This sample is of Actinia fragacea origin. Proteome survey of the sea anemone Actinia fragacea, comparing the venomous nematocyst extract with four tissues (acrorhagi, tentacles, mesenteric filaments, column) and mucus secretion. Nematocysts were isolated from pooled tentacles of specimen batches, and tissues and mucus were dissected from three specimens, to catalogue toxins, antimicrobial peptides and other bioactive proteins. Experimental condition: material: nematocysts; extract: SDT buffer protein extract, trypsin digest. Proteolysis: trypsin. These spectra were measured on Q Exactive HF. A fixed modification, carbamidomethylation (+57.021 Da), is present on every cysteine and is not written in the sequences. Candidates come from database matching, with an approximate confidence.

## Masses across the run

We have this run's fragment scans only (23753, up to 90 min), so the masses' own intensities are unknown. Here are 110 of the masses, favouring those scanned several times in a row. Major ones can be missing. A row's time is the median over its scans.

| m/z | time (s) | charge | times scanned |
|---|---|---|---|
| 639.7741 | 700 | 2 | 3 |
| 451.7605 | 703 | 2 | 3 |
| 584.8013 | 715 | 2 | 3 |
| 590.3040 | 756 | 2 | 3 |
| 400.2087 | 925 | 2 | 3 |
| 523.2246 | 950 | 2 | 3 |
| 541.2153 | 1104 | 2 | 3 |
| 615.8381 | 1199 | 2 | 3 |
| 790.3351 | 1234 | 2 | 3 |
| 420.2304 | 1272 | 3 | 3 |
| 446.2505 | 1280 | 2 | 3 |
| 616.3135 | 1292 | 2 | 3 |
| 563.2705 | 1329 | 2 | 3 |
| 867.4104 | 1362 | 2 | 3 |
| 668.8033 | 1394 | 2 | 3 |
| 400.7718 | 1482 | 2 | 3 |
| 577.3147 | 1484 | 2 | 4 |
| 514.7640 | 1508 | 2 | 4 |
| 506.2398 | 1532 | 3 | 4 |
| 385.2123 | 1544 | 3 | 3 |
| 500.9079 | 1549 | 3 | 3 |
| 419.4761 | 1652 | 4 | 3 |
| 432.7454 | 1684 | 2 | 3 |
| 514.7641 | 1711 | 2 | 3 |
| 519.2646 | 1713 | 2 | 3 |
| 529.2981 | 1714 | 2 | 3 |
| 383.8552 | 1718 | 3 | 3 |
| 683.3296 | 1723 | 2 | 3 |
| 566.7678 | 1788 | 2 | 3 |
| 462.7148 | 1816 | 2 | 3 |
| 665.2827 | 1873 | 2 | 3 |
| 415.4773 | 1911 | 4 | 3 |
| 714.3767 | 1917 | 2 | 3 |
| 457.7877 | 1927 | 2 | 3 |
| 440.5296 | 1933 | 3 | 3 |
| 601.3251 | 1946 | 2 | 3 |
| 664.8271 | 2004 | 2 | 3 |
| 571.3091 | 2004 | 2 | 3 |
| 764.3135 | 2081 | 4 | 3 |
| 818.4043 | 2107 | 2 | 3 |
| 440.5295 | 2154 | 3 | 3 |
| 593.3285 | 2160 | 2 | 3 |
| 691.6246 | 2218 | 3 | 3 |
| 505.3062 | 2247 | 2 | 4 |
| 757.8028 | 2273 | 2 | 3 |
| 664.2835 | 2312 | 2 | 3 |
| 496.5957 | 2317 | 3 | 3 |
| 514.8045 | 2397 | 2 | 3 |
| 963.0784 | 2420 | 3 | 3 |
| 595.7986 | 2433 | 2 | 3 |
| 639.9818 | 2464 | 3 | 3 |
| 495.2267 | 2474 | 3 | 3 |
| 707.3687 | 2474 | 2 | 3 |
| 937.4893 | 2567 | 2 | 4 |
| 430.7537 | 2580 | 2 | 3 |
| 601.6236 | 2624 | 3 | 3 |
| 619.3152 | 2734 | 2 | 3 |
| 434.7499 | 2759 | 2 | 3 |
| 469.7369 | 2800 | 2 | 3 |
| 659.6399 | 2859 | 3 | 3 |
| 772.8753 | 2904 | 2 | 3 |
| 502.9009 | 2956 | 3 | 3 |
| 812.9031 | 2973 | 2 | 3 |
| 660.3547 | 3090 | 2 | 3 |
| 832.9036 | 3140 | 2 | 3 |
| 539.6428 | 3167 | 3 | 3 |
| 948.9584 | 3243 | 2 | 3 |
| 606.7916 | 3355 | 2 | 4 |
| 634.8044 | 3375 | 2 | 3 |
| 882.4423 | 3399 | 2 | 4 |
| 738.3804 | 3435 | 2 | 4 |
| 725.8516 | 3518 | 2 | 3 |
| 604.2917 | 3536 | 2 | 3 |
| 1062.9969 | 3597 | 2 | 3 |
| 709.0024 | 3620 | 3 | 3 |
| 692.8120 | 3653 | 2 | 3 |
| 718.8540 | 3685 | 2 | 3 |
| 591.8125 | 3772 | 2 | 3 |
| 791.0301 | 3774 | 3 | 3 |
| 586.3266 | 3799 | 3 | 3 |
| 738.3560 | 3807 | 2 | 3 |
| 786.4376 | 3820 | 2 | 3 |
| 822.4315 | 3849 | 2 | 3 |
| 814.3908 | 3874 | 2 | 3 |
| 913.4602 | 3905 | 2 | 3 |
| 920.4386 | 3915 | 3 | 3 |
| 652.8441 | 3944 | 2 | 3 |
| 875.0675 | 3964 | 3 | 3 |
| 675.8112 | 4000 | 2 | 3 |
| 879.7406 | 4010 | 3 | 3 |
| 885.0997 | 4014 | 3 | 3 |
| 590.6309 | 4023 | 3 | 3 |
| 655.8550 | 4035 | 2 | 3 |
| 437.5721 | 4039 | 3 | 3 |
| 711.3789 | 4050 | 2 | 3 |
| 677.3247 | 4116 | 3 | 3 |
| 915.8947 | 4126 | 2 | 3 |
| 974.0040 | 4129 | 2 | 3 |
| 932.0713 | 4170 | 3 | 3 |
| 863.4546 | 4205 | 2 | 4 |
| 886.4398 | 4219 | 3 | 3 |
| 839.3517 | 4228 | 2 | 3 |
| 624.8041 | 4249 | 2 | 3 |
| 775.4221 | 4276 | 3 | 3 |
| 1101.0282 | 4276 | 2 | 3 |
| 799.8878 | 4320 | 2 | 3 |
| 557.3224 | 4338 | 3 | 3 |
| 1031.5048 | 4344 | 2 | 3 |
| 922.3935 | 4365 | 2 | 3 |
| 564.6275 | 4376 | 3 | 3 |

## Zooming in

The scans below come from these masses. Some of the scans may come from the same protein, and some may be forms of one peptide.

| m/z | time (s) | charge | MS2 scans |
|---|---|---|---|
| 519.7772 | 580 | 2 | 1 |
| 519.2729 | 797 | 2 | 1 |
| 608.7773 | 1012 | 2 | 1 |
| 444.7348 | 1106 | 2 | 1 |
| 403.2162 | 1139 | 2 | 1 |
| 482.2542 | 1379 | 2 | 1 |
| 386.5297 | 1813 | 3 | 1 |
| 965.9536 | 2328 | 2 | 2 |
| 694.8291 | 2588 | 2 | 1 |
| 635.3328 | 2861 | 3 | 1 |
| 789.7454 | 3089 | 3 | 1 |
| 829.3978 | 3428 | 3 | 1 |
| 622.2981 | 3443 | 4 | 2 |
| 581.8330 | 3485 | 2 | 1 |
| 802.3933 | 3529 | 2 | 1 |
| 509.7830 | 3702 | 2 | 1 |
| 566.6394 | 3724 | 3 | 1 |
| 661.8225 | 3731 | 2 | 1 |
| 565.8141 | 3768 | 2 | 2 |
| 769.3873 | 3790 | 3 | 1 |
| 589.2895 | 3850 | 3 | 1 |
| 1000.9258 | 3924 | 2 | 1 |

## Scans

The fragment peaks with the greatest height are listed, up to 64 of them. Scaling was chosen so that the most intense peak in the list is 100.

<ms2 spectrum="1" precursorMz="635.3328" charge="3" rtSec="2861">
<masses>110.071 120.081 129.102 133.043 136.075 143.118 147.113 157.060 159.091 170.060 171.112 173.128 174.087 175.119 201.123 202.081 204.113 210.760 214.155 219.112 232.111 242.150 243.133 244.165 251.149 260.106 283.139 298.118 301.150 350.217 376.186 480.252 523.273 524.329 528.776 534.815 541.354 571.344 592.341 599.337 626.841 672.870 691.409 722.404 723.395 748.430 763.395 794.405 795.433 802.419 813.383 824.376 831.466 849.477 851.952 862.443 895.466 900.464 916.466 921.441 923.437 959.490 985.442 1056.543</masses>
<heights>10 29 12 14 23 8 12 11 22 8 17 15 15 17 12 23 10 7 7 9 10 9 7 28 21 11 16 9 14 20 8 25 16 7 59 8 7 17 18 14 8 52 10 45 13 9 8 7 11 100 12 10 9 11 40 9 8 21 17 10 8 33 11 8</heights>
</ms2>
Fragment matches:
175.12: y1
541.35: y4
534.82: y9++
599.34: y10++
672.87: y11++
722.40: y12++
802.42: y13++
851.95: y14++
895.47: y15++
202.08: b2
301.15: b3
524.33: y4-NH3
283.14: b3-H2O
174.09: a2
376.19: int. VFE
120.08: imm. F
133.04: imm. C(cam)
Best hit: NSVCVFEQNTAIPLRR, 0.99
Source protein: Amine oxidase (LOC116308551, A0A6P8J5B0, Actinia tenebrosa)
Probably mixed in: LHVIEVGTPPTGNQAFPK (3+), giving y1 147.11, y2 244.17, b2 251.15, b3 350.22, b5 592.34, b6 691.41, b7 748.43, b8 849.48, y8 862.44, y9 959.49, y10 1056.54

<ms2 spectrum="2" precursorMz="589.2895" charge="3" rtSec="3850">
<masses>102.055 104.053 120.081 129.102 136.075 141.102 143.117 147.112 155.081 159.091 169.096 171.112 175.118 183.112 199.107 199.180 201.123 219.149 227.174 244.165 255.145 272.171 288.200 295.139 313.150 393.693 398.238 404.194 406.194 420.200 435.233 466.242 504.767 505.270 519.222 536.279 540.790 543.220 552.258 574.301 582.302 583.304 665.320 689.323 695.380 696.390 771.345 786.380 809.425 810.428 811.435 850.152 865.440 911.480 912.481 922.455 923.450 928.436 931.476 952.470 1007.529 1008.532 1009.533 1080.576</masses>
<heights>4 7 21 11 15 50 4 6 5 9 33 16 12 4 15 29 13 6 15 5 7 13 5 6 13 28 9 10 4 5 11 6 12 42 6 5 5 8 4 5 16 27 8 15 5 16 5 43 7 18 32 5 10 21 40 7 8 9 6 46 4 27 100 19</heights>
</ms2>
Fragment matches:
147.11: y1
244.17: y2
404.19: y3
519.22: y4
689.32: y6
786.38: y7
393.69: y7++
171.11: b2
129.10: y1-H2O
143.12: a2
102.06: imm. E
104.05: imm. M
120.08: imm. F
Best hit: LGM[Oxidation]SSFELVPGIDCPK, 0.90
Source protein: Amine oxidase (LOC116308551, A0A6P8J5B0, Actinia tenebrosa)

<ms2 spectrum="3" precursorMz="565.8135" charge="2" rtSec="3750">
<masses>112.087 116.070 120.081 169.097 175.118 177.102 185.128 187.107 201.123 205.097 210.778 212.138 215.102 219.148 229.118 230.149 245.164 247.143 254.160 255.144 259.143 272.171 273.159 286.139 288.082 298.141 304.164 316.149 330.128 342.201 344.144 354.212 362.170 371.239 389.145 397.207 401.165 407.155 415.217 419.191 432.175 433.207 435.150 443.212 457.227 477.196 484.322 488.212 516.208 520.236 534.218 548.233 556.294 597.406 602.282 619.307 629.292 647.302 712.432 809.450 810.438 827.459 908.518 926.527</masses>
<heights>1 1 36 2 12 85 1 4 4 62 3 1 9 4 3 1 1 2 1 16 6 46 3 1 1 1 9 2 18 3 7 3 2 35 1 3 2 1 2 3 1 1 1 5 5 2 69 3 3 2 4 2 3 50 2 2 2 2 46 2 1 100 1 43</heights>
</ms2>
Fragment matches:
175.12: y1
272.17: y2
371.24: y3
484.32: y4
597.41: y5
712.43: y6
827.46: y7
926.53: y8
205.10: b2
304.16: b3
419.19: b4
534.22: b5
647.30: b6
254.16: y2-H2O
255.14: y2-NH3
354.21: y3-NH3
809.45: y7-H2O
810.44: y7-NH3
908.52: y8-H2O
516.21: b5-H2O
629.29: b6-H2O
177.10: a2
619.31: a6
187.11: int. VD-CO
201.12: int. DI-CO
215.10: int. VD
219.15: int. FV-CO
229.12: int. DI
247.14: int. FV
330.13: int. VDD
342.20: int. DII
344.14: int. DDI
362.17: int. FVD
443.21: int. VDDI
457.23: int. DDII
477.20: int. FVDD
112.09: imm. R-NH3
120.08: imm. F
Best hit: GFVDDIIVPR, 0.99
Source protein: Propionyl-CoA carboxylase beta chain, mitochondrial (LOC116286817, A0A6P8H929, Actinia tenebrosa)

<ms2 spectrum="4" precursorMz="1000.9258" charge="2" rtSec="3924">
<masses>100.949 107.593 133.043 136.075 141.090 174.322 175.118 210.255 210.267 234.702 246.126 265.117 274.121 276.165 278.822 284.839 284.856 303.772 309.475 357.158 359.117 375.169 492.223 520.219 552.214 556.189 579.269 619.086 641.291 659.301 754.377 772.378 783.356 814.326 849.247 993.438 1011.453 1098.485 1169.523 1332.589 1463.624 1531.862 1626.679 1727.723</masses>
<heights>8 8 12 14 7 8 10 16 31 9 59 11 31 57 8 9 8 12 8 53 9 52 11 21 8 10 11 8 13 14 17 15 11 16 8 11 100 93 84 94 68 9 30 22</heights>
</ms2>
Fragment matches:
175.12: y1
276.17: y2
579.27: y5
783.36: y7
1011.45: y9
1098.49: y10
1169.52: y11
1332.59: y12
1463.62: y13
1626.68: y14
1727.72: y15
274.12: b2
375.17: b3
993.44: y9-H2O
357.16: b3-H2O
520.22: b4-H2O
814.33: b6-H2O
133.04: a1
246.13: a2
265.12: int. TY
136.08: imm. Y
Best hit: CLTYMYASPMGFTSDTR, 0.90
Source protein: Amine oxidase (LOC116308551, A0A6P8J5B0, Actinia tenebrosa)

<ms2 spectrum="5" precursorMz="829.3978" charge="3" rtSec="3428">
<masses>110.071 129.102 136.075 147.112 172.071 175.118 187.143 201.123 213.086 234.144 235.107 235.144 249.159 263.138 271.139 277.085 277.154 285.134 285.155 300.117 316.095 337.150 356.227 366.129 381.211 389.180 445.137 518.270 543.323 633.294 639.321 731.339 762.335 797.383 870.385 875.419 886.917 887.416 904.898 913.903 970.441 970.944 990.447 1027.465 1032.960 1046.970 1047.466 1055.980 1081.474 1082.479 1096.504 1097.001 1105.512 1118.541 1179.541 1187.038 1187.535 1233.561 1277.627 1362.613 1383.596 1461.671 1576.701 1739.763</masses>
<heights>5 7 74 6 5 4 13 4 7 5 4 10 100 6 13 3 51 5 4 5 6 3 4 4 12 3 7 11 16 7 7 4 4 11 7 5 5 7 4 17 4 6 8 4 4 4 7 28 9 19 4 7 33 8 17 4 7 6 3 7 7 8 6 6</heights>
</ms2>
Fragment matches:
147.11: y1
234.14: y2
381.21: y3
518.27: y4
633.29: y5
762.34: y6
875.42: y7
990.45: y8
1118.54: y9
1233.56: y10
1362.61: y11
1461.67: y12
731.34: y12++
1576.70: y13
1739.76: y14
870.39: y14++
913.90: y15++
970.44: y16++
1027.47: y17++
1055.98: y18++
1105.51: y19++
1187.04: y20++
277.15: b2
129.10: y1-H2O
904.90: y15-H2O++
1046.97: y18-H2O++
1047.47: y18-NH3++
1096.50: y19-H2O++
1097.00: y19-NH3++
249.16: a2
172.07: int. GN
201.12: int. LS
235.11: int. FS
235.14: int. YV-CO
263.14: int. YV
271.14: int. VGN
285.13: int. HF
285.16: int. GNL
366.13: int. SYD
110.07: imm. H
136.08: imm. Y
970.94: y16++ isotope
1187.54: y20++ isotope
Best hit: IYVGNLSYDVEDKDLEDHFSK, 0.99
Source protein: Glycine-rich RNA-binding protein-like isoform X1 (LOC116299049, A0A6P8I4P7, Actinia tenebrosa)

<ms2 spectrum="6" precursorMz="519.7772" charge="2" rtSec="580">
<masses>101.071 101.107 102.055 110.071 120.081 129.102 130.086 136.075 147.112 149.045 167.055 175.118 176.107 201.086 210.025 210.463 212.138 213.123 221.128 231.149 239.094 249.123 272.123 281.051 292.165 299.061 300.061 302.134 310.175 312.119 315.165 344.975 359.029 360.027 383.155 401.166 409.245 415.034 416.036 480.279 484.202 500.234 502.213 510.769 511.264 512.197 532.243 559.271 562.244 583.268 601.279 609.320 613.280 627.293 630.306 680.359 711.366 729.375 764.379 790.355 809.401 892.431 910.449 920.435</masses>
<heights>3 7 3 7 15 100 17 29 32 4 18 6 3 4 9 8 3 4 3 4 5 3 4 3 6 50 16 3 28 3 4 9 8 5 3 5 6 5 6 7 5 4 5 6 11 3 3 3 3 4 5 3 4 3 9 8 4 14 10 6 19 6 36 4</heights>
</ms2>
Fragment matches:
147.11: y1
310.18: y2
409.25: y3
480.28: y4
609.32: y5
680.36: y6
809.40: y7
910.45: y8
559.27: b5
630.31: b6
729.38: b7
892.43: b8
129.10: y1-H2O
130.09: y1-NH3
292.17: y2-H2O
212.14: b2-H2O
213.12: b2-NH3
613.28: b6-NH3
711.37: b7-H2O
101.11: a1
510.77: precursor-H2O++
511.26: precursor-NH3++
201.09: int. EA
272.12: int. AEA
302.13: int. TEA
401.17: int. EAEA
102.06: imm. E
136.08: imm. Y
Best hit: KTEAEAVYK, 0.99
Source protein: Amine oxidase (LOC116308551, A0A6P8J5B0, Actinia tenebrosa)

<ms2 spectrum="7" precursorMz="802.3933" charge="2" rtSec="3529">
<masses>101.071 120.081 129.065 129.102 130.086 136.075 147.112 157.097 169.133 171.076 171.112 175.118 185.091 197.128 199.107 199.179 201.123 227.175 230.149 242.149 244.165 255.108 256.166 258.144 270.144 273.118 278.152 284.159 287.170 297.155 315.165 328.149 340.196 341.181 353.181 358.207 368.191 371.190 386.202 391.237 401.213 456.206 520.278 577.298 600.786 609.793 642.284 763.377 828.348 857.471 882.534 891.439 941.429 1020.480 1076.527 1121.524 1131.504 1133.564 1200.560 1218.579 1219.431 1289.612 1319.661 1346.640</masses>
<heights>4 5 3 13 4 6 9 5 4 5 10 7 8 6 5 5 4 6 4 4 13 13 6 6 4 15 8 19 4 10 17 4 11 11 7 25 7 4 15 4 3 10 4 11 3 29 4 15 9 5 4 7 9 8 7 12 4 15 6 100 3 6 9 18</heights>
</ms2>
Fragment matches:
147.11: y1
278.15: y2
391.24: y3
520.28: y4
577.30: y5
763.38: y6
891.44: y7
1020.48: y8
1121.52: y9
1218.58: y10
609.79: y10++
1289.61: y11
1346.64: y12
258.14: b3
315.17: b4
386.20: b5
129.10: y1-H2O
130.09: y1-NH3
1200.56: y10-H2O
600.79: y10-H2O++
297.16: b4-H2O
368.19: b5-H2O
230.15: a3
287.17: a4
358.21: a5
129.07: int. GA
171.11: int. GI
199.11: int. PT
242.15: int. IGA
270.14: int. APT
328.15: int. PTE
456.21: int. PTEQ
642.28: int. PTEQW
101.07: imm. Q
Best hit: SGIGAPTEQWGEIMK, 0.99
Source protein: Uncharacterized protein LOC116290039 (LOC116290039, A0A6P8H8X8, Actinia tenebrosa)

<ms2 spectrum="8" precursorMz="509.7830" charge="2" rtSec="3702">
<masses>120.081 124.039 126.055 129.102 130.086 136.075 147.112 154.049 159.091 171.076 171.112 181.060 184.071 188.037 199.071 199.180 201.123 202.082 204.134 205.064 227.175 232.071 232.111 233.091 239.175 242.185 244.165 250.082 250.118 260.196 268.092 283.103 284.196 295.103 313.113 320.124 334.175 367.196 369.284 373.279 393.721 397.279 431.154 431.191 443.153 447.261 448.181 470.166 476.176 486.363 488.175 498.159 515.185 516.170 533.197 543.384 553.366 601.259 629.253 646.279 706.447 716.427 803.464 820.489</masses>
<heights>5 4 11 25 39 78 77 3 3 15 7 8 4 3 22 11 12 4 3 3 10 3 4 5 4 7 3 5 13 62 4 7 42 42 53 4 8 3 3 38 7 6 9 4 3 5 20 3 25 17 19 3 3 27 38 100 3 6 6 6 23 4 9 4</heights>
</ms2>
Fragment matches:
147.11: y1
260.20: y2
373.28: y3
486.36: y4
533.20: b5
646.28: b6
129.10: y1-H2O
130.09: y1-NH3
242.19: y2-H2O
515.19: b5-H2O
Best hit: TECAALLLK, 0.45
Source protein: Ankyrin repeat domain-containing protein EMB506, chloroplastic-like (LOC116303672, A0A6P8IQB8, Actinia tenebrosa), if the peptide is right

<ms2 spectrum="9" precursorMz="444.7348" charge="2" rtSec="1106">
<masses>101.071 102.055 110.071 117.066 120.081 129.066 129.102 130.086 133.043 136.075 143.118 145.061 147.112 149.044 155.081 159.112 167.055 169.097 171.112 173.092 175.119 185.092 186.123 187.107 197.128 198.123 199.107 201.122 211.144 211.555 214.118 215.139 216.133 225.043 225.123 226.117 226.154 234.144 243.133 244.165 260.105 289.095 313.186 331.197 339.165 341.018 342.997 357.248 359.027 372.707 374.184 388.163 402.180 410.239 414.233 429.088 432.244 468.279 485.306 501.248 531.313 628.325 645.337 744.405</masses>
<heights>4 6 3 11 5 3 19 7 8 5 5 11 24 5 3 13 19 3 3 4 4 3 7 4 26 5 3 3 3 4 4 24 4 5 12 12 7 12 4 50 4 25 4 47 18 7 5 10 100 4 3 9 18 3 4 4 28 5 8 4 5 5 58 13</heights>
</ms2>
Fragment matches:
147.11: y1
244.17: y2
357.25: y3
485.31: y4
645.34: y5
744.41: y6
372.71: y6++
145.06: b2
129.10: y1-H2O
130.09: y1-NH3
226.15: y2-H2O
468.28: y4-NH3
226.12: b3-H2O
117.07: a2
216.13: a3
388.16: int. VCQ
402.18: int. CQL
501.25: int. VCQL
101.07: imm. Q
133.04: imm. C(cam)
Best hit: GSVCQLPK, 0.99
Source protein: EGF and laminin G domain-containing protein-like (LOC116295432, A0A6P8HRT5, Actinia tenebrosa)

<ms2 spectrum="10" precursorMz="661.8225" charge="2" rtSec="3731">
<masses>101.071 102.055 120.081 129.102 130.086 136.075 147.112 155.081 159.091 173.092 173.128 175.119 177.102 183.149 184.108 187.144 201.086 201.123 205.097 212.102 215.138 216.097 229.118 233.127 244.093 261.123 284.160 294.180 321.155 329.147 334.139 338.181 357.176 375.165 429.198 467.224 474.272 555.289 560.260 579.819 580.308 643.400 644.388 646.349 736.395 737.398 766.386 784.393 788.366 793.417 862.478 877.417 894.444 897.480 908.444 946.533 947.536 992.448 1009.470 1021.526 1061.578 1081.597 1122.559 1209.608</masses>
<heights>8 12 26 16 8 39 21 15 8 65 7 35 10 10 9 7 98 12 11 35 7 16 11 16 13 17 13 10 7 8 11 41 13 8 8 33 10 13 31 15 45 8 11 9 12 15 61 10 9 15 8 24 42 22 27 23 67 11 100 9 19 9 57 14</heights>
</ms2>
Fragment matches:
175.12: y1
338.18: y2
467.22: y3
580.31: y4
766.39: y5
894.44: y6
1009.47: y7
1122.56: y8
201.09: b2
429.20: b4
321.16: y2-NH3
877.42: y6-NH3
992.45: y7-NH3
173.09: a2
201.12: int. ID-CO
216.10: int. DQ-CO
229.12: int. ID
244.09: int. DQ
357.18: int. IDQ
101.07: imm. Q
102.06: imm. E
136.08: imm. Y
159.09: imm. W
Best hit: AEIDQWLEYR, 0.99
Source protein: Eukaryotic translation elongation factor 1 epsilon-1-like isoform X1 (LOC116290341, A0A6P8H9U1, Actinia tenebrosa)

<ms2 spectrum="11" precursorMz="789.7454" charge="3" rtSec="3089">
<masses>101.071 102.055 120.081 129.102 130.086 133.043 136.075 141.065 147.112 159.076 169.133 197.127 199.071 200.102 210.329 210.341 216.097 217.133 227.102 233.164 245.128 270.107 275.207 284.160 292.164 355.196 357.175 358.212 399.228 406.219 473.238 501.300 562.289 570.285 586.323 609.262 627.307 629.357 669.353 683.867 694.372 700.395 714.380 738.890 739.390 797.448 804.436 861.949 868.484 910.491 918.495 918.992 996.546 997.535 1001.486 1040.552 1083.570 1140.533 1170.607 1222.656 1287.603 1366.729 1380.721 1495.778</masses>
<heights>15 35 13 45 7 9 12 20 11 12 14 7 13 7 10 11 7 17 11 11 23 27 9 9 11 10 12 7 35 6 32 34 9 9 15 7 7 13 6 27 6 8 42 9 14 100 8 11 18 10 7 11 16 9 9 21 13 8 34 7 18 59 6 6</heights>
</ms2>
Fragment matches:
147.11: y1
275.21: y2
501.30: y4
629.36: y6
700.40: y7
797.45: y8
399.23: y8++
868.48: y9
996.55: y11
159.08: b2
1001.49: b9
129.10: y1-H2O
130.09: y1-NH3
141.07: b2-H2O
270.11: b3-H2O
627.31: b6-H2O
200.10: int. AGA
216.10: int. SAG
355.20: int. PEK
357.18: int. DLQ
358.21: int. PFI
473.24: int. PFID
586.32: int. PFIDL
714.38: int. PFIDLQ
101.07: imm. Q
102.06: imm. E
120.08: imm. F
Best hit: ASEPFIDLQPISAGAAPAGAPEKK via the M+2 peak, 0.55 or ASEPFIDLQ[Deamidated]PISAGAAPAGAPEKK via the M+1 peak, 0.35
Deamidation and a 13C precursor both add about 1 Da.
Source protein: EGF and laminin G domain-containing protein-like (LOC116295432, A0A6P8HRT5, Actinia tenebrosa)

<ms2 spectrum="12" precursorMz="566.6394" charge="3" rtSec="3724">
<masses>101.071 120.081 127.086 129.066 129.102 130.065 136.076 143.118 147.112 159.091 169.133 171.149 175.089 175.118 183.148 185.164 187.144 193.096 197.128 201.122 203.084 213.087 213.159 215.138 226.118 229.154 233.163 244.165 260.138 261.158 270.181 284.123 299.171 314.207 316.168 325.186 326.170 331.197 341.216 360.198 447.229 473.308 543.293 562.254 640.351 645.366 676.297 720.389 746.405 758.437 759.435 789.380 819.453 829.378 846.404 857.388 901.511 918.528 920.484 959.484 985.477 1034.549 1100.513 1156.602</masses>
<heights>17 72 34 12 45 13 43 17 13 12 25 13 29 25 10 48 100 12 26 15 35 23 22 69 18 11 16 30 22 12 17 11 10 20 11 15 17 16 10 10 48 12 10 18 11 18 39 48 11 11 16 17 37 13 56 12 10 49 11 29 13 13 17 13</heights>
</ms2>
Fragment matches:
175.12: y1
360.20: y4
447.23: y5
562.25: y6
676.30: y7
789.38: y8
846.40: y9
959.48: y10
203.08: b2
316.17: b3
543.29: b6
640.35: b7
829.38: y9-NH3
175.09: a2
226.12: int. GAP
270.18: int. LVG
325.19: int. VGAP
341.22: int. LVGA
Best hit: AMLVGAPVIGLNDSGGAR, 0.99
Source protein: Propionyl-CoA carboxylase beta chain, mitochondrial (LOC116286817, A0A6P8H929, Actinia tenebrosa)

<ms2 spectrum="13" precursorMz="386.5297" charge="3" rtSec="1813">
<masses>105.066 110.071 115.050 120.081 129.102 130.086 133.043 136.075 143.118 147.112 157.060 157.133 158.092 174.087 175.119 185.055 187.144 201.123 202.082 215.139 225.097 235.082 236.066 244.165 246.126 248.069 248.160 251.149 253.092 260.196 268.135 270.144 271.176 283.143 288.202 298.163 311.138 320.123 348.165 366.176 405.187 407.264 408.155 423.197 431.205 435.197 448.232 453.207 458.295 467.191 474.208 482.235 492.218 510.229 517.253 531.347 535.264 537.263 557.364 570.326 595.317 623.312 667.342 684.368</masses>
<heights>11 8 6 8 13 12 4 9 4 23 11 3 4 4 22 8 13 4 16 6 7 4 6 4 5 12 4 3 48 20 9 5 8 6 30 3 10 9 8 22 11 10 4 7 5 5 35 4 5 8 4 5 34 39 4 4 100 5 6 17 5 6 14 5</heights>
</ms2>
Fragment matches: no ion series assigned
Best hit: unidentified

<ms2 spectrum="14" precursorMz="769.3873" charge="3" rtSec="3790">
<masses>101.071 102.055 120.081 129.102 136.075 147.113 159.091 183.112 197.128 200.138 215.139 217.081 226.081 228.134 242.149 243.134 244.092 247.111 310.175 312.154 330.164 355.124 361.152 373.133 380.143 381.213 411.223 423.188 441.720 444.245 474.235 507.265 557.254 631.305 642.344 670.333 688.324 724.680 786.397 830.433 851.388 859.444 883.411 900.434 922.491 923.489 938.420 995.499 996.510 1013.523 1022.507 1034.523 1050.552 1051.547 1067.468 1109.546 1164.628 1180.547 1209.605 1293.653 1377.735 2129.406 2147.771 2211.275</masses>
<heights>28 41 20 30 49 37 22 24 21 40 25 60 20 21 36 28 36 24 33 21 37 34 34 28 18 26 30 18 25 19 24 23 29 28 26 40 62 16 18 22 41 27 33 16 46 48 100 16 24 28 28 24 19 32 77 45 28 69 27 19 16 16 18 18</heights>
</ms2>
Fragment matches:
147.11: y1
310.18: y2
411.22: y3
631.31: y5
688.32: y6
851.39: y7
938.42: y8
1067.47: y9
1180.55: y10
228.13: b2
900.43: b8
1013.52: b9
507.27: b9++
129.10: y1-H2O
557.25: y4-NH3
312.15: b3-NH3
883.41: b8-NH3
441.72: b8-H2O++
101.07: a1
200.14: a2
215.14: int. LE-CO
217.08: int. TD
243.13: int. LE
330.16: int. LES
380.14: int. ESY
444.25: int. VTDK
102.06: imm. E
136.08: imm. Y
Best hit: QVTDKVNDLILESYGGYTYK, 0.98
Source protein: Amine oxidase (LOC116308551, A0A6P8J5B0, Actinia tenebrosa)

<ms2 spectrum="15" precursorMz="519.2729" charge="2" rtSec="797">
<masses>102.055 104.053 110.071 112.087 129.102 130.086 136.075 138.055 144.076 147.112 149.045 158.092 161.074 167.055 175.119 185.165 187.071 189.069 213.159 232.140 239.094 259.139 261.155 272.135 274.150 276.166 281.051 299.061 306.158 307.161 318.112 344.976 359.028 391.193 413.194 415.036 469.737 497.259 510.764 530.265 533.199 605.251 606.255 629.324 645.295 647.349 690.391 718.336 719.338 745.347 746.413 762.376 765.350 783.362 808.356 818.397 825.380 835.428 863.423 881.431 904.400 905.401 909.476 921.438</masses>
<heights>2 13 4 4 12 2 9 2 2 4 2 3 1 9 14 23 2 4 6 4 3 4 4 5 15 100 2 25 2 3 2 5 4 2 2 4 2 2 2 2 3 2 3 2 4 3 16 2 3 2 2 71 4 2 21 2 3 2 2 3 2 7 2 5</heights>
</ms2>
Fragment matches:
175.12: y1
276.17: y2
391.19: y3
274.15: y4++
825.38: y6
413.19: y6++
469.74: y7++
213.16: b2
647.35: b5
762.38: b6
863.42: b7
158.09: y1-NH3
259.14: y2-NH3
530.27: y4-NH3
645.30: y5-NH3
808.36: y6-NH3
921.44: y7-NH3
745.35: b6-NH3
185.17: a2
835.43: a7
272.14: int. DR
112.09: imm. R-NH3
136.08: imm. Y
Best hit: VIYDRDTR, 0.98
Source protein: Glycine-rich RNA-binding protein-like isoform X1 (LOC116299049, A0A6P8I4P7, Actinia tenebrosa)
Probably mixed in: MGEIDNDNK (2+), giving y1 147.11, b2 189.07, y2 261.16, b3 318.11, y5 605.25, y6 718.34, y8 904.40

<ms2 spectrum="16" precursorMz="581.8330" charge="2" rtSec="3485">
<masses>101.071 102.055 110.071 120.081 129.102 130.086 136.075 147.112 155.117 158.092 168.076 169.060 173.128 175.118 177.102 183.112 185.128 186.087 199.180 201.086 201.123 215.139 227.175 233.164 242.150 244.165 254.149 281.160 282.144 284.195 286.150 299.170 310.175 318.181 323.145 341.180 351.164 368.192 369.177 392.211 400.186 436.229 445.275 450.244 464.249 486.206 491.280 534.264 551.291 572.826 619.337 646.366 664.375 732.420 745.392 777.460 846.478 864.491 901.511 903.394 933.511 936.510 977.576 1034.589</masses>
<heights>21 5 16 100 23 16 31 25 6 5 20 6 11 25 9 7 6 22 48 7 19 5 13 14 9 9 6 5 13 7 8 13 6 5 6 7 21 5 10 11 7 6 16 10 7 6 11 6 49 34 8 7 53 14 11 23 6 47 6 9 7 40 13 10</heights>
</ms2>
Fragment matches:
175.12: y1
450.24: y3
551.29: y4
664.38: y5
777.46: y6
864.49: y7
977.58: y8
1034.59: y9
186.09: b2
299.17: b3
286.15: y2-NH3
534.26: y4-NH3
646.37: y5-H2O
846.48: y7-H2O
168.08: b2-H2O
169.06: b2-NH3
281.16: b3-H2O
282.14: b3-NH3
368.19: b4-H2O
369.18: b4-NH3
101.07: a1
158.09: a2
572.83: precursor-H2O++
173.13: int. LS-CO
183.11: int. LS-H2O
199.18: int. LI-CO
201.12: int. LS
215.14: int. IT
227.18: int. LI
120.08: imm. F
Best hit: QGLSLITFQR, 0.99
Source protein: Eukaryotic translation elongation factor 1 epsilon-1-like isoform X1 (LOC116290341, A0A6P8H9U1, Actinia tenebrosa)

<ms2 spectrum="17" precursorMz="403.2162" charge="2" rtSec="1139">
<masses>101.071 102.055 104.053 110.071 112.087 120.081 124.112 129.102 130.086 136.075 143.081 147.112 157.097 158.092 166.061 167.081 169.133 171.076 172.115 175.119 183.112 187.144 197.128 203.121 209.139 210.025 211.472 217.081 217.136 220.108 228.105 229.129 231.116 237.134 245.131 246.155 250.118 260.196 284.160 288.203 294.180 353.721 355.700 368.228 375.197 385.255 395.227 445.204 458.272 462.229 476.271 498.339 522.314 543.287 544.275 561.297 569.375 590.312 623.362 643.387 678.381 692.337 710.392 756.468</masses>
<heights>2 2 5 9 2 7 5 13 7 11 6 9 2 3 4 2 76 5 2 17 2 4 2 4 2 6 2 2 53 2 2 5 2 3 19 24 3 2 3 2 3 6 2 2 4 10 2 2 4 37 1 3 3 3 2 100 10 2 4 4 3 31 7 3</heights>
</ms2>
Fragment matches:
175.12: y1
246.16: y2
375.20: y3
462.23: y4
561.30: y5
692.34: y6
245.13: b2
158.09: y1-NH3
229.13: y2-NH3
445.20: y4-NH3
543.29: y5-H2O
544.28: y5-NH3
217.14: a2
203.12: int. MV-CO
217.08: int. SE
231.12: int. MV
102.06: imm. E
104.05: imm. M
112.09: imm. R-NH3
Best hit: LMVSEAR, 0.99
Source protein: Glycine-rich RNA-binding protein-like isoform X1 (LOC116299049, A0A6P8I4P7, Actinia tenebrosa)

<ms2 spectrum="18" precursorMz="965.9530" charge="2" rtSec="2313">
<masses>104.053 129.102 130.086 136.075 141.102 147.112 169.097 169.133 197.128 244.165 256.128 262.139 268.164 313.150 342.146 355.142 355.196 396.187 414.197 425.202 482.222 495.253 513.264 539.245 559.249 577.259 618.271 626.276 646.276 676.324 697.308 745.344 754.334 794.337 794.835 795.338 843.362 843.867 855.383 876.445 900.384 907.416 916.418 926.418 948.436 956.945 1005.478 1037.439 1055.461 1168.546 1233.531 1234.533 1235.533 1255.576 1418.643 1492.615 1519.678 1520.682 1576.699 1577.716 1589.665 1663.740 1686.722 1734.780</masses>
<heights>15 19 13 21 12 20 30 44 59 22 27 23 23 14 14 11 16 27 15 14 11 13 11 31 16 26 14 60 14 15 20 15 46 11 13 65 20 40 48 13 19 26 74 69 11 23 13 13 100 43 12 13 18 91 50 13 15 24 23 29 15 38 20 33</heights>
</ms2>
Fragment matches:
147.11: y1
262.14: y2
425.20: y3
482.22: y4
539.25: y5
626.28: y6
697.31: y7
754.33: y8
855.38: y9
926.42: y10
1055.46: y11
1168.55: y12
1255.58: y13
1418.64: y14
1519.68: y15
1576.70: y16
1663.74: y17
1734.78: y18
916.42: y19++
197.13: b2
268.16: b3
355.20: b4
513.26: b6
676.32: b7
876.45: b9
1005.48: b10
129.10: y1-H2O
130.09: y1-NH3
1037.44: y11-H2O
907.42: y19-H2O++
495.25: b6-H2O
745.34: b8-H2O
169.13: a2
956.95: precursor-H2O++
141.10: int. PA-CO
169.10: int. PA
256.13: int. PAS
313.15: int. PASG
414.20: int. PASGT
577.26: int. PASGTY
136.08: imm. Y
1520.68: y15 isotope
1577.72: y16 isotope
Best hit: VPASGTYSIEATGASGGYDK, 0.75

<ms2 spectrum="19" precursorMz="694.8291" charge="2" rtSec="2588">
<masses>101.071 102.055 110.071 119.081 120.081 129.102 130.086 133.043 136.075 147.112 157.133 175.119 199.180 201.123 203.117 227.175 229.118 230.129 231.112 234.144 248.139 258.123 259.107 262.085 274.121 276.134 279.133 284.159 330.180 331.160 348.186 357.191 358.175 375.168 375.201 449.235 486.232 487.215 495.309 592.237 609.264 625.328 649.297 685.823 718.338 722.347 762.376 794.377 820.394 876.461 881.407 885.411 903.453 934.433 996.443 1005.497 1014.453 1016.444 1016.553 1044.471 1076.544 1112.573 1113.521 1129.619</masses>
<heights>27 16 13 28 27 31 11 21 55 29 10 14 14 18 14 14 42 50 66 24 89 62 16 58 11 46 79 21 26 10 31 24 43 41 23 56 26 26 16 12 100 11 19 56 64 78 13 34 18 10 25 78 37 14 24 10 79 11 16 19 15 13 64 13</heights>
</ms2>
Fragment matches:
147.11: y1
234.14: y2
348.19: y3
449.24: y4
609.26: y5
722.35: y6
885.41: y7
1014.45: y8
1113.52: y9
276.13: b2
375.20: b3
129.10: y1-H2O
130.09: y1-NH3
331.16: y3-NH3
592.24: y5-NH3
996.44: y8-H2O
258.12: b2-H2O
259.11: b2-NH3
357.19: b3-H2O
358.18: b3-NH3
486.23: b4-H2O
487.22: b4-NH3
649.30: b5-H2O
762.38: b6-H2O
101.07: a1
248.14: a2
685.82: precursor-H2O++
201.12: int. VE-CO
229.12: int. VE
262.09: int. CT
274.12: int. LC
375.17: int. LCT
102.06: imm. E
120.08: imm. F
133.04: imm. C(cam)
136.08: imm. Y
Best hit: QFVEYLCTNSK, 0.99
Source protein: EGF and laminin G domain-containing protein-like (LOC116295432, A0A6P8HRT5, Actinia tenebrosa)

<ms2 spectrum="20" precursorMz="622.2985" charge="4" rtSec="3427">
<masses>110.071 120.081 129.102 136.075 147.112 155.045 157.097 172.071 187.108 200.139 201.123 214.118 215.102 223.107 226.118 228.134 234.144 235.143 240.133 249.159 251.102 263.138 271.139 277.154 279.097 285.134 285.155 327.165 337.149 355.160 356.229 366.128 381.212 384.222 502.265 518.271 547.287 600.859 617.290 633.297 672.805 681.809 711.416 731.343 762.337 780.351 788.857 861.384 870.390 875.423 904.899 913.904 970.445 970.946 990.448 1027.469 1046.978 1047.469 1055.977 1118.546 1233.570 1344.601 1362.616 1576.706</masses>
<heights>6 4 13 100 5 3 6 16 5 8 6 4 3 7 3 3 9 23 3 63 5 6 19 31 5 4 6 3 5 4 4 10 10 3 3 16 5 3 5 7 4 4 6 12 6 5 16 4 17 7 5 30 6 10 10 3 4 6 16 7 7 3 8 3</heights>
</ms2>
The same neutral mass as scan 5, at another charge and at about the same time. Shared peaks include that scan's y11, y12++, y13, y14++, y15++, y16++, y17++ and y18++.
Fragment matches:
147.11: y1
234.14: y2
381.21: y3
518.27: y4
633.30: y5
762.34: y6
875.42: y7
990.45: y8
1118.55: y9
1233.57: y10
617.29: y10++
1362.62: y11
681.81: y11++
731.34: y12++
1576.71: y13
788.86: y13++
870.39: y14++
913.90: y15++
970.45: y16++
1027.47: y17++
1055.98: y18++
277.15: b2
547.29: b5
129.10: y1-H2O
1344.60: y11-H2O
672.81: y11-H2O++
780.35: y13-NH3++
861.38: y14-H2O++
904.90: y15-H2O++
1046.98: y18-H2O++
1047.47: y18-NH3++
249.16: a2
157.10: int. VG
172.07: int. GN
187.11: int. DV-CO
200.14: int. NL-CO
201.12: int. LS
215.10: int. DV
223.11: int. SY-CO
228.13: int. NL
235.14: int. YV-CO
251.10: int. SY
263.14: int. YV
271.14: int. VGN
279.10: int. YD
285.13: int. HF
285.16: int. GNL
366.13: int. SYD
384.22: int. VGNL
110.07: imm. H
120.08: imm. F
136.08: imm. Y
970.95: y16++ isotope
Best hit: IYVGNLSYDVEDKDLEDHFSK, 0.99
Source protein: Glycine-rich RNA-binding protein-like isoform X1 (LOC116299049, A0A6P8I4P7, Actinia tenebrosa)

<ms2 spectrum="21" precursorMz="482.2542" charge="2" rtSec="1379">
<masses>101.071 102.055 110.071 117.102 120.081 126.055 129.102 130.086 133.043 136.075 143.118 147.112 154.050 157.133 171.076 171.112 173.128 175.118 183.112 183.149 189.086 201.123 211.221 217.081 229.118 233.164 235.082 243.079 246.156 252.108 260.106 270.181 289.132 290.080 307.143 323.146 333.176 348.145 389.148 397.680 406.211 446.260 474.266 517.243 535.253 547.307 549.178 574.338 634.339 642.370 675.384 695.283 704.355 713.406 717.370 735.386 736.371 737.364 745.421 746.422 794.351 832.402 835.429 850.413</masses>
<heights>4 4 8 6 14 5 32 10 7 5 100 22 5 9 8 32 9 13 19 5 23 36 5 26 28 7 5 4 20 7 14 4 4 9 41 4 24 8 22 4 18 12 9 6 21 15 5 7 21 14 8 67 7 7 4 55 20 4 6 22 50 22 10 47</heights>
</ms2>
Fragment matches:
147.11: y1
333.18: y3
446.26: y4
547.31: y5
634.34: y6
735.39: y7
850.41: y8
229.12: b2
129.10: y1-H2O
130.09: y1-NH3
717.37: y7-H2O
832.40: y8-H2O
201.12: a2
102.06: imm. E
Best hit: LDTSTLGEK, 0.99
Source protein: EGF and laminin G domain-containing protein-like (LOC116295432, A0A6P8HRT5, Actinia tenebrosa)

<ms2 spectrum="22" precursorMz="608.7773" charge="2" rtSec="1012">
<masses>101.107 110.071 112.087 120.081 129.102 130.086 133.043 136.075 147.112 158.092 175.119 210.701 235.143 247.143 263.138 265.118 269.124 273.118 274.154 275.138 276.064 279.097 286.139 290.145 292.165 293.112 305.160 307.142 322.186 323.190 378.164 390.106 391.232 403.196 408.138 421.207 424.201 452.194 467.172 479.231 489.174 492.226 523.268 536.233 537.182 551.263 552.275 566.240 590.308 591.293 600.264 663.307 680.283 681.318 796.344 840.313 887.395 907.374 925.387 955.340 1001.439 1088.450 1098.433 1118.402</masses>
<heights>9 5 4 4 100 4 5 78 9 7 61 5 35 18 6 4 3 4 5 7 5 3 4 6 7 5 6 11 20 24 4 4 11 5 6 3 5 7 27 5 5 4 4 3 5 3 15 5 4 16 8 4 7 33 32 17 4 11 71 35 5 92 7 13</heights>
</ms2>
Fragment matches:
175.12: y1
290.15: y2
552.28: y4
681.32: y5
796.34: y6
925.39: y7
1088.45: y8
292.17: b2
421.21: b3
536.23: b4
158.09: y1-NH3
273.12: y2-NH3
663.31: y5-H2O
907.37: y7-H2O
274.15: b2-H2O
275.14: b2-NH3
403.20: b3-H2O
101.11: a1
600.26: precursor-NH3++
265.12: int. YE-CO
293.11: int. YE
408.14: int. YED
537.18: int. YEDE
112.09: imm. R-NH3
136.08: imm. Y
Best hit: KYEDEYVDR, 0.99
Source protein: Propionyl-CoA carboxylase beta chain, mitochondrial (LOC116286817, A0A6P8H929, Actinia tenebrosa)
Probably mixed in: VYDCNVCCK (2+), giving y1 147.11, b2 263.14, y2 307.14, b3 378.16, y3 467.17, y4 566.24, y5 680.28, y6 840.31, y7 955.34, y8 1118.40

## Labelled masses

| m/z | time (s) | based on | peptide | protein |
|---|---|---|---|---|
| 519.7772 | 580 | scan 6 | KTEAEAVYK | Amine oxidase (A0A6P8J5B0) |
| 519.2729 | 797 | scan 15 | VIYDRDTR | Glycine-rich RNA-binding protein-like isoform X1 (A0A6P8I4P7) |
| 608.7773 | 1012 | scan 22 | KYEDEYVDR | Propionyl-CoA carboxylase beta chain, mitochondrial (A0A6P8H929) |
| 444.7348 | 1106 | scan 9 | GSVCQLPK | EGF and laminin G domain-containing protein-like (A0A6P8HRT5) |
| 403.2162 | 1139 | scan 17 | LMVSEAR | Glycine-rich RNA-binding protein-like isoform X1 (A0A6P8I4P7) |
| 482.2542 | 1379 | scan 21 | LDTSTLGEK | EGF and laminin G domain-containing protein-like (A0A6P8HRT5) |
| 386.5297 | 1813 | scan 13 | unlabelled | - |
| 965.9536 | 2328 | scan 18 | VPASGTYSIEATGASGGYDK (uncertain) | - |
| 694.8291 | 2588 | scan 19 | QFVEYLCTNSK | EGF and laminin G domain-containing protein-like (A0A6P8HRT5) |
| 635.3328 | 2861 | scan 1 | NSVCVFEQNTAIPLRR | Amine oxidase (A0A6P8J5B0) |
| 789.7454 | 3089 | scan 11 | ASEPFIDLQPISAGAAPAGAPEKK via the M+2 peak (uncertain) | EGF and laminin G domain-containing protein-like (A0A6P8HRT5) |
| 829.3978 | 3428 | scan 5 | IYVGNLSYDVEDKDLEDHFSK | Glycine-rich RNA-binding protein-like isoform X1 (A0A6P8I4P7) |
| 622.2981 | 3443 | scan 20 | IYVGNLSYDVEDKDLEDHFSK | Glycine-rich RNA-binding protein-like isoform X1 (A0A6P8I4P7) |
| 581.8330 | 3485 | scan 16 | QGLSLITFQR | Eukaryotic translation elongation factor 1 epsilon-1-like isoform X1 (A0A6P8H9U1) |
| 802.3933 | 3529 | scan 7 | SGIGAPTEQWGEIMK | Uncharacterized protein LOC116290039 (A0A6P8H8X8) |
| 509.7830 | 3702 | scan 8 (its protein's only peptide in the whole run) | TECAALLLK (only a guess) | Ankyrin repeat domain-containing protein EMB506, chloroplastic-like (A0A6P8IQB8), if the peptide is right (rests on one peptide) |
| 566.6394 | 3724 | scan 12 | AMLVGAPVIGLNDSGGAR | Propionyl-CoA carboxylase beta chain, mitochondrial (A0A6P8H929) |
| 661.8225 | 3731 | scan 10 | AEIDQWLEYR | Eukaryotic translation elongation factor 1 epsilon-1-like isoform X1 (A0A6P8H9U1) |
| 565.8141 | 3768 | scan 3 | GFVDDIIVPR | Propionyl-CoA carboxylase beta chain, mitochondrial (A0A6P8H929) |
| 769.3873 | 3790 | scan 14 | QVTDKVNDLILESYGGYTYK | Amine oxidase (A0A6P8J5B0) |
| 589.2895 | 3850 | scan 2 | LGM[Oxidation]SSFELVPGIDCPK | Amine oxidase (A0A6P8J5B0) |
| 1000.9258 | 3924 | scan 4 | CLTYMYASPMGFTSDTR | Amine oxidase (A0A6P8J5B0) |

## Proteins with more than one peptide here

- Scans 1, 2, 4, 6 and 14: 5 peptides of Amine oxidase (LOC116308551, A0A6P8J5B0, Actinia tenebrosa). These scans cover residues 214-233, 240-256, 428-443, 464-479 and 610-618 of its 801 residues.
- Scans 3, 12 and 22: 3 peptides of Propionyl-CoA carboxylase beta chain, mitochondrial (LOC116286817, A0A6P8H929, Actinia tenebrosa). These scans cover residues 156-173, 428-436 and 447-456 of its 486 residues.
- Scans 5, 15, 17 and 20: 3 peptides of Glycine-rich RNA-binding protein-like isoform X1 (LOC116299049, A0A6P8I4P7, Actinia tenebrosa). These scans cover residues 8-28, 36-43 and 76-82 of its 188 residues.
- Scans 9, 11, 19 and 21: 4 peptides of EGF and laminin G domain-containing protein-like (LOC116295432, A0A6P8HRT5, Actinia tenebrosa). These scans cover residues 131-139, 412-419, 524-534 and 1130-1153 of its 1158 residues.
- Scans 10 and 16: 2 peptides of Eukaryotic translation elongation factor 1 epsilon-1-like isoform X1 (LOC116290341, A0A6P8H9U1, Actinia tenebrosa). These scans cover residues 92-101 and 181-190 of its 195 residues.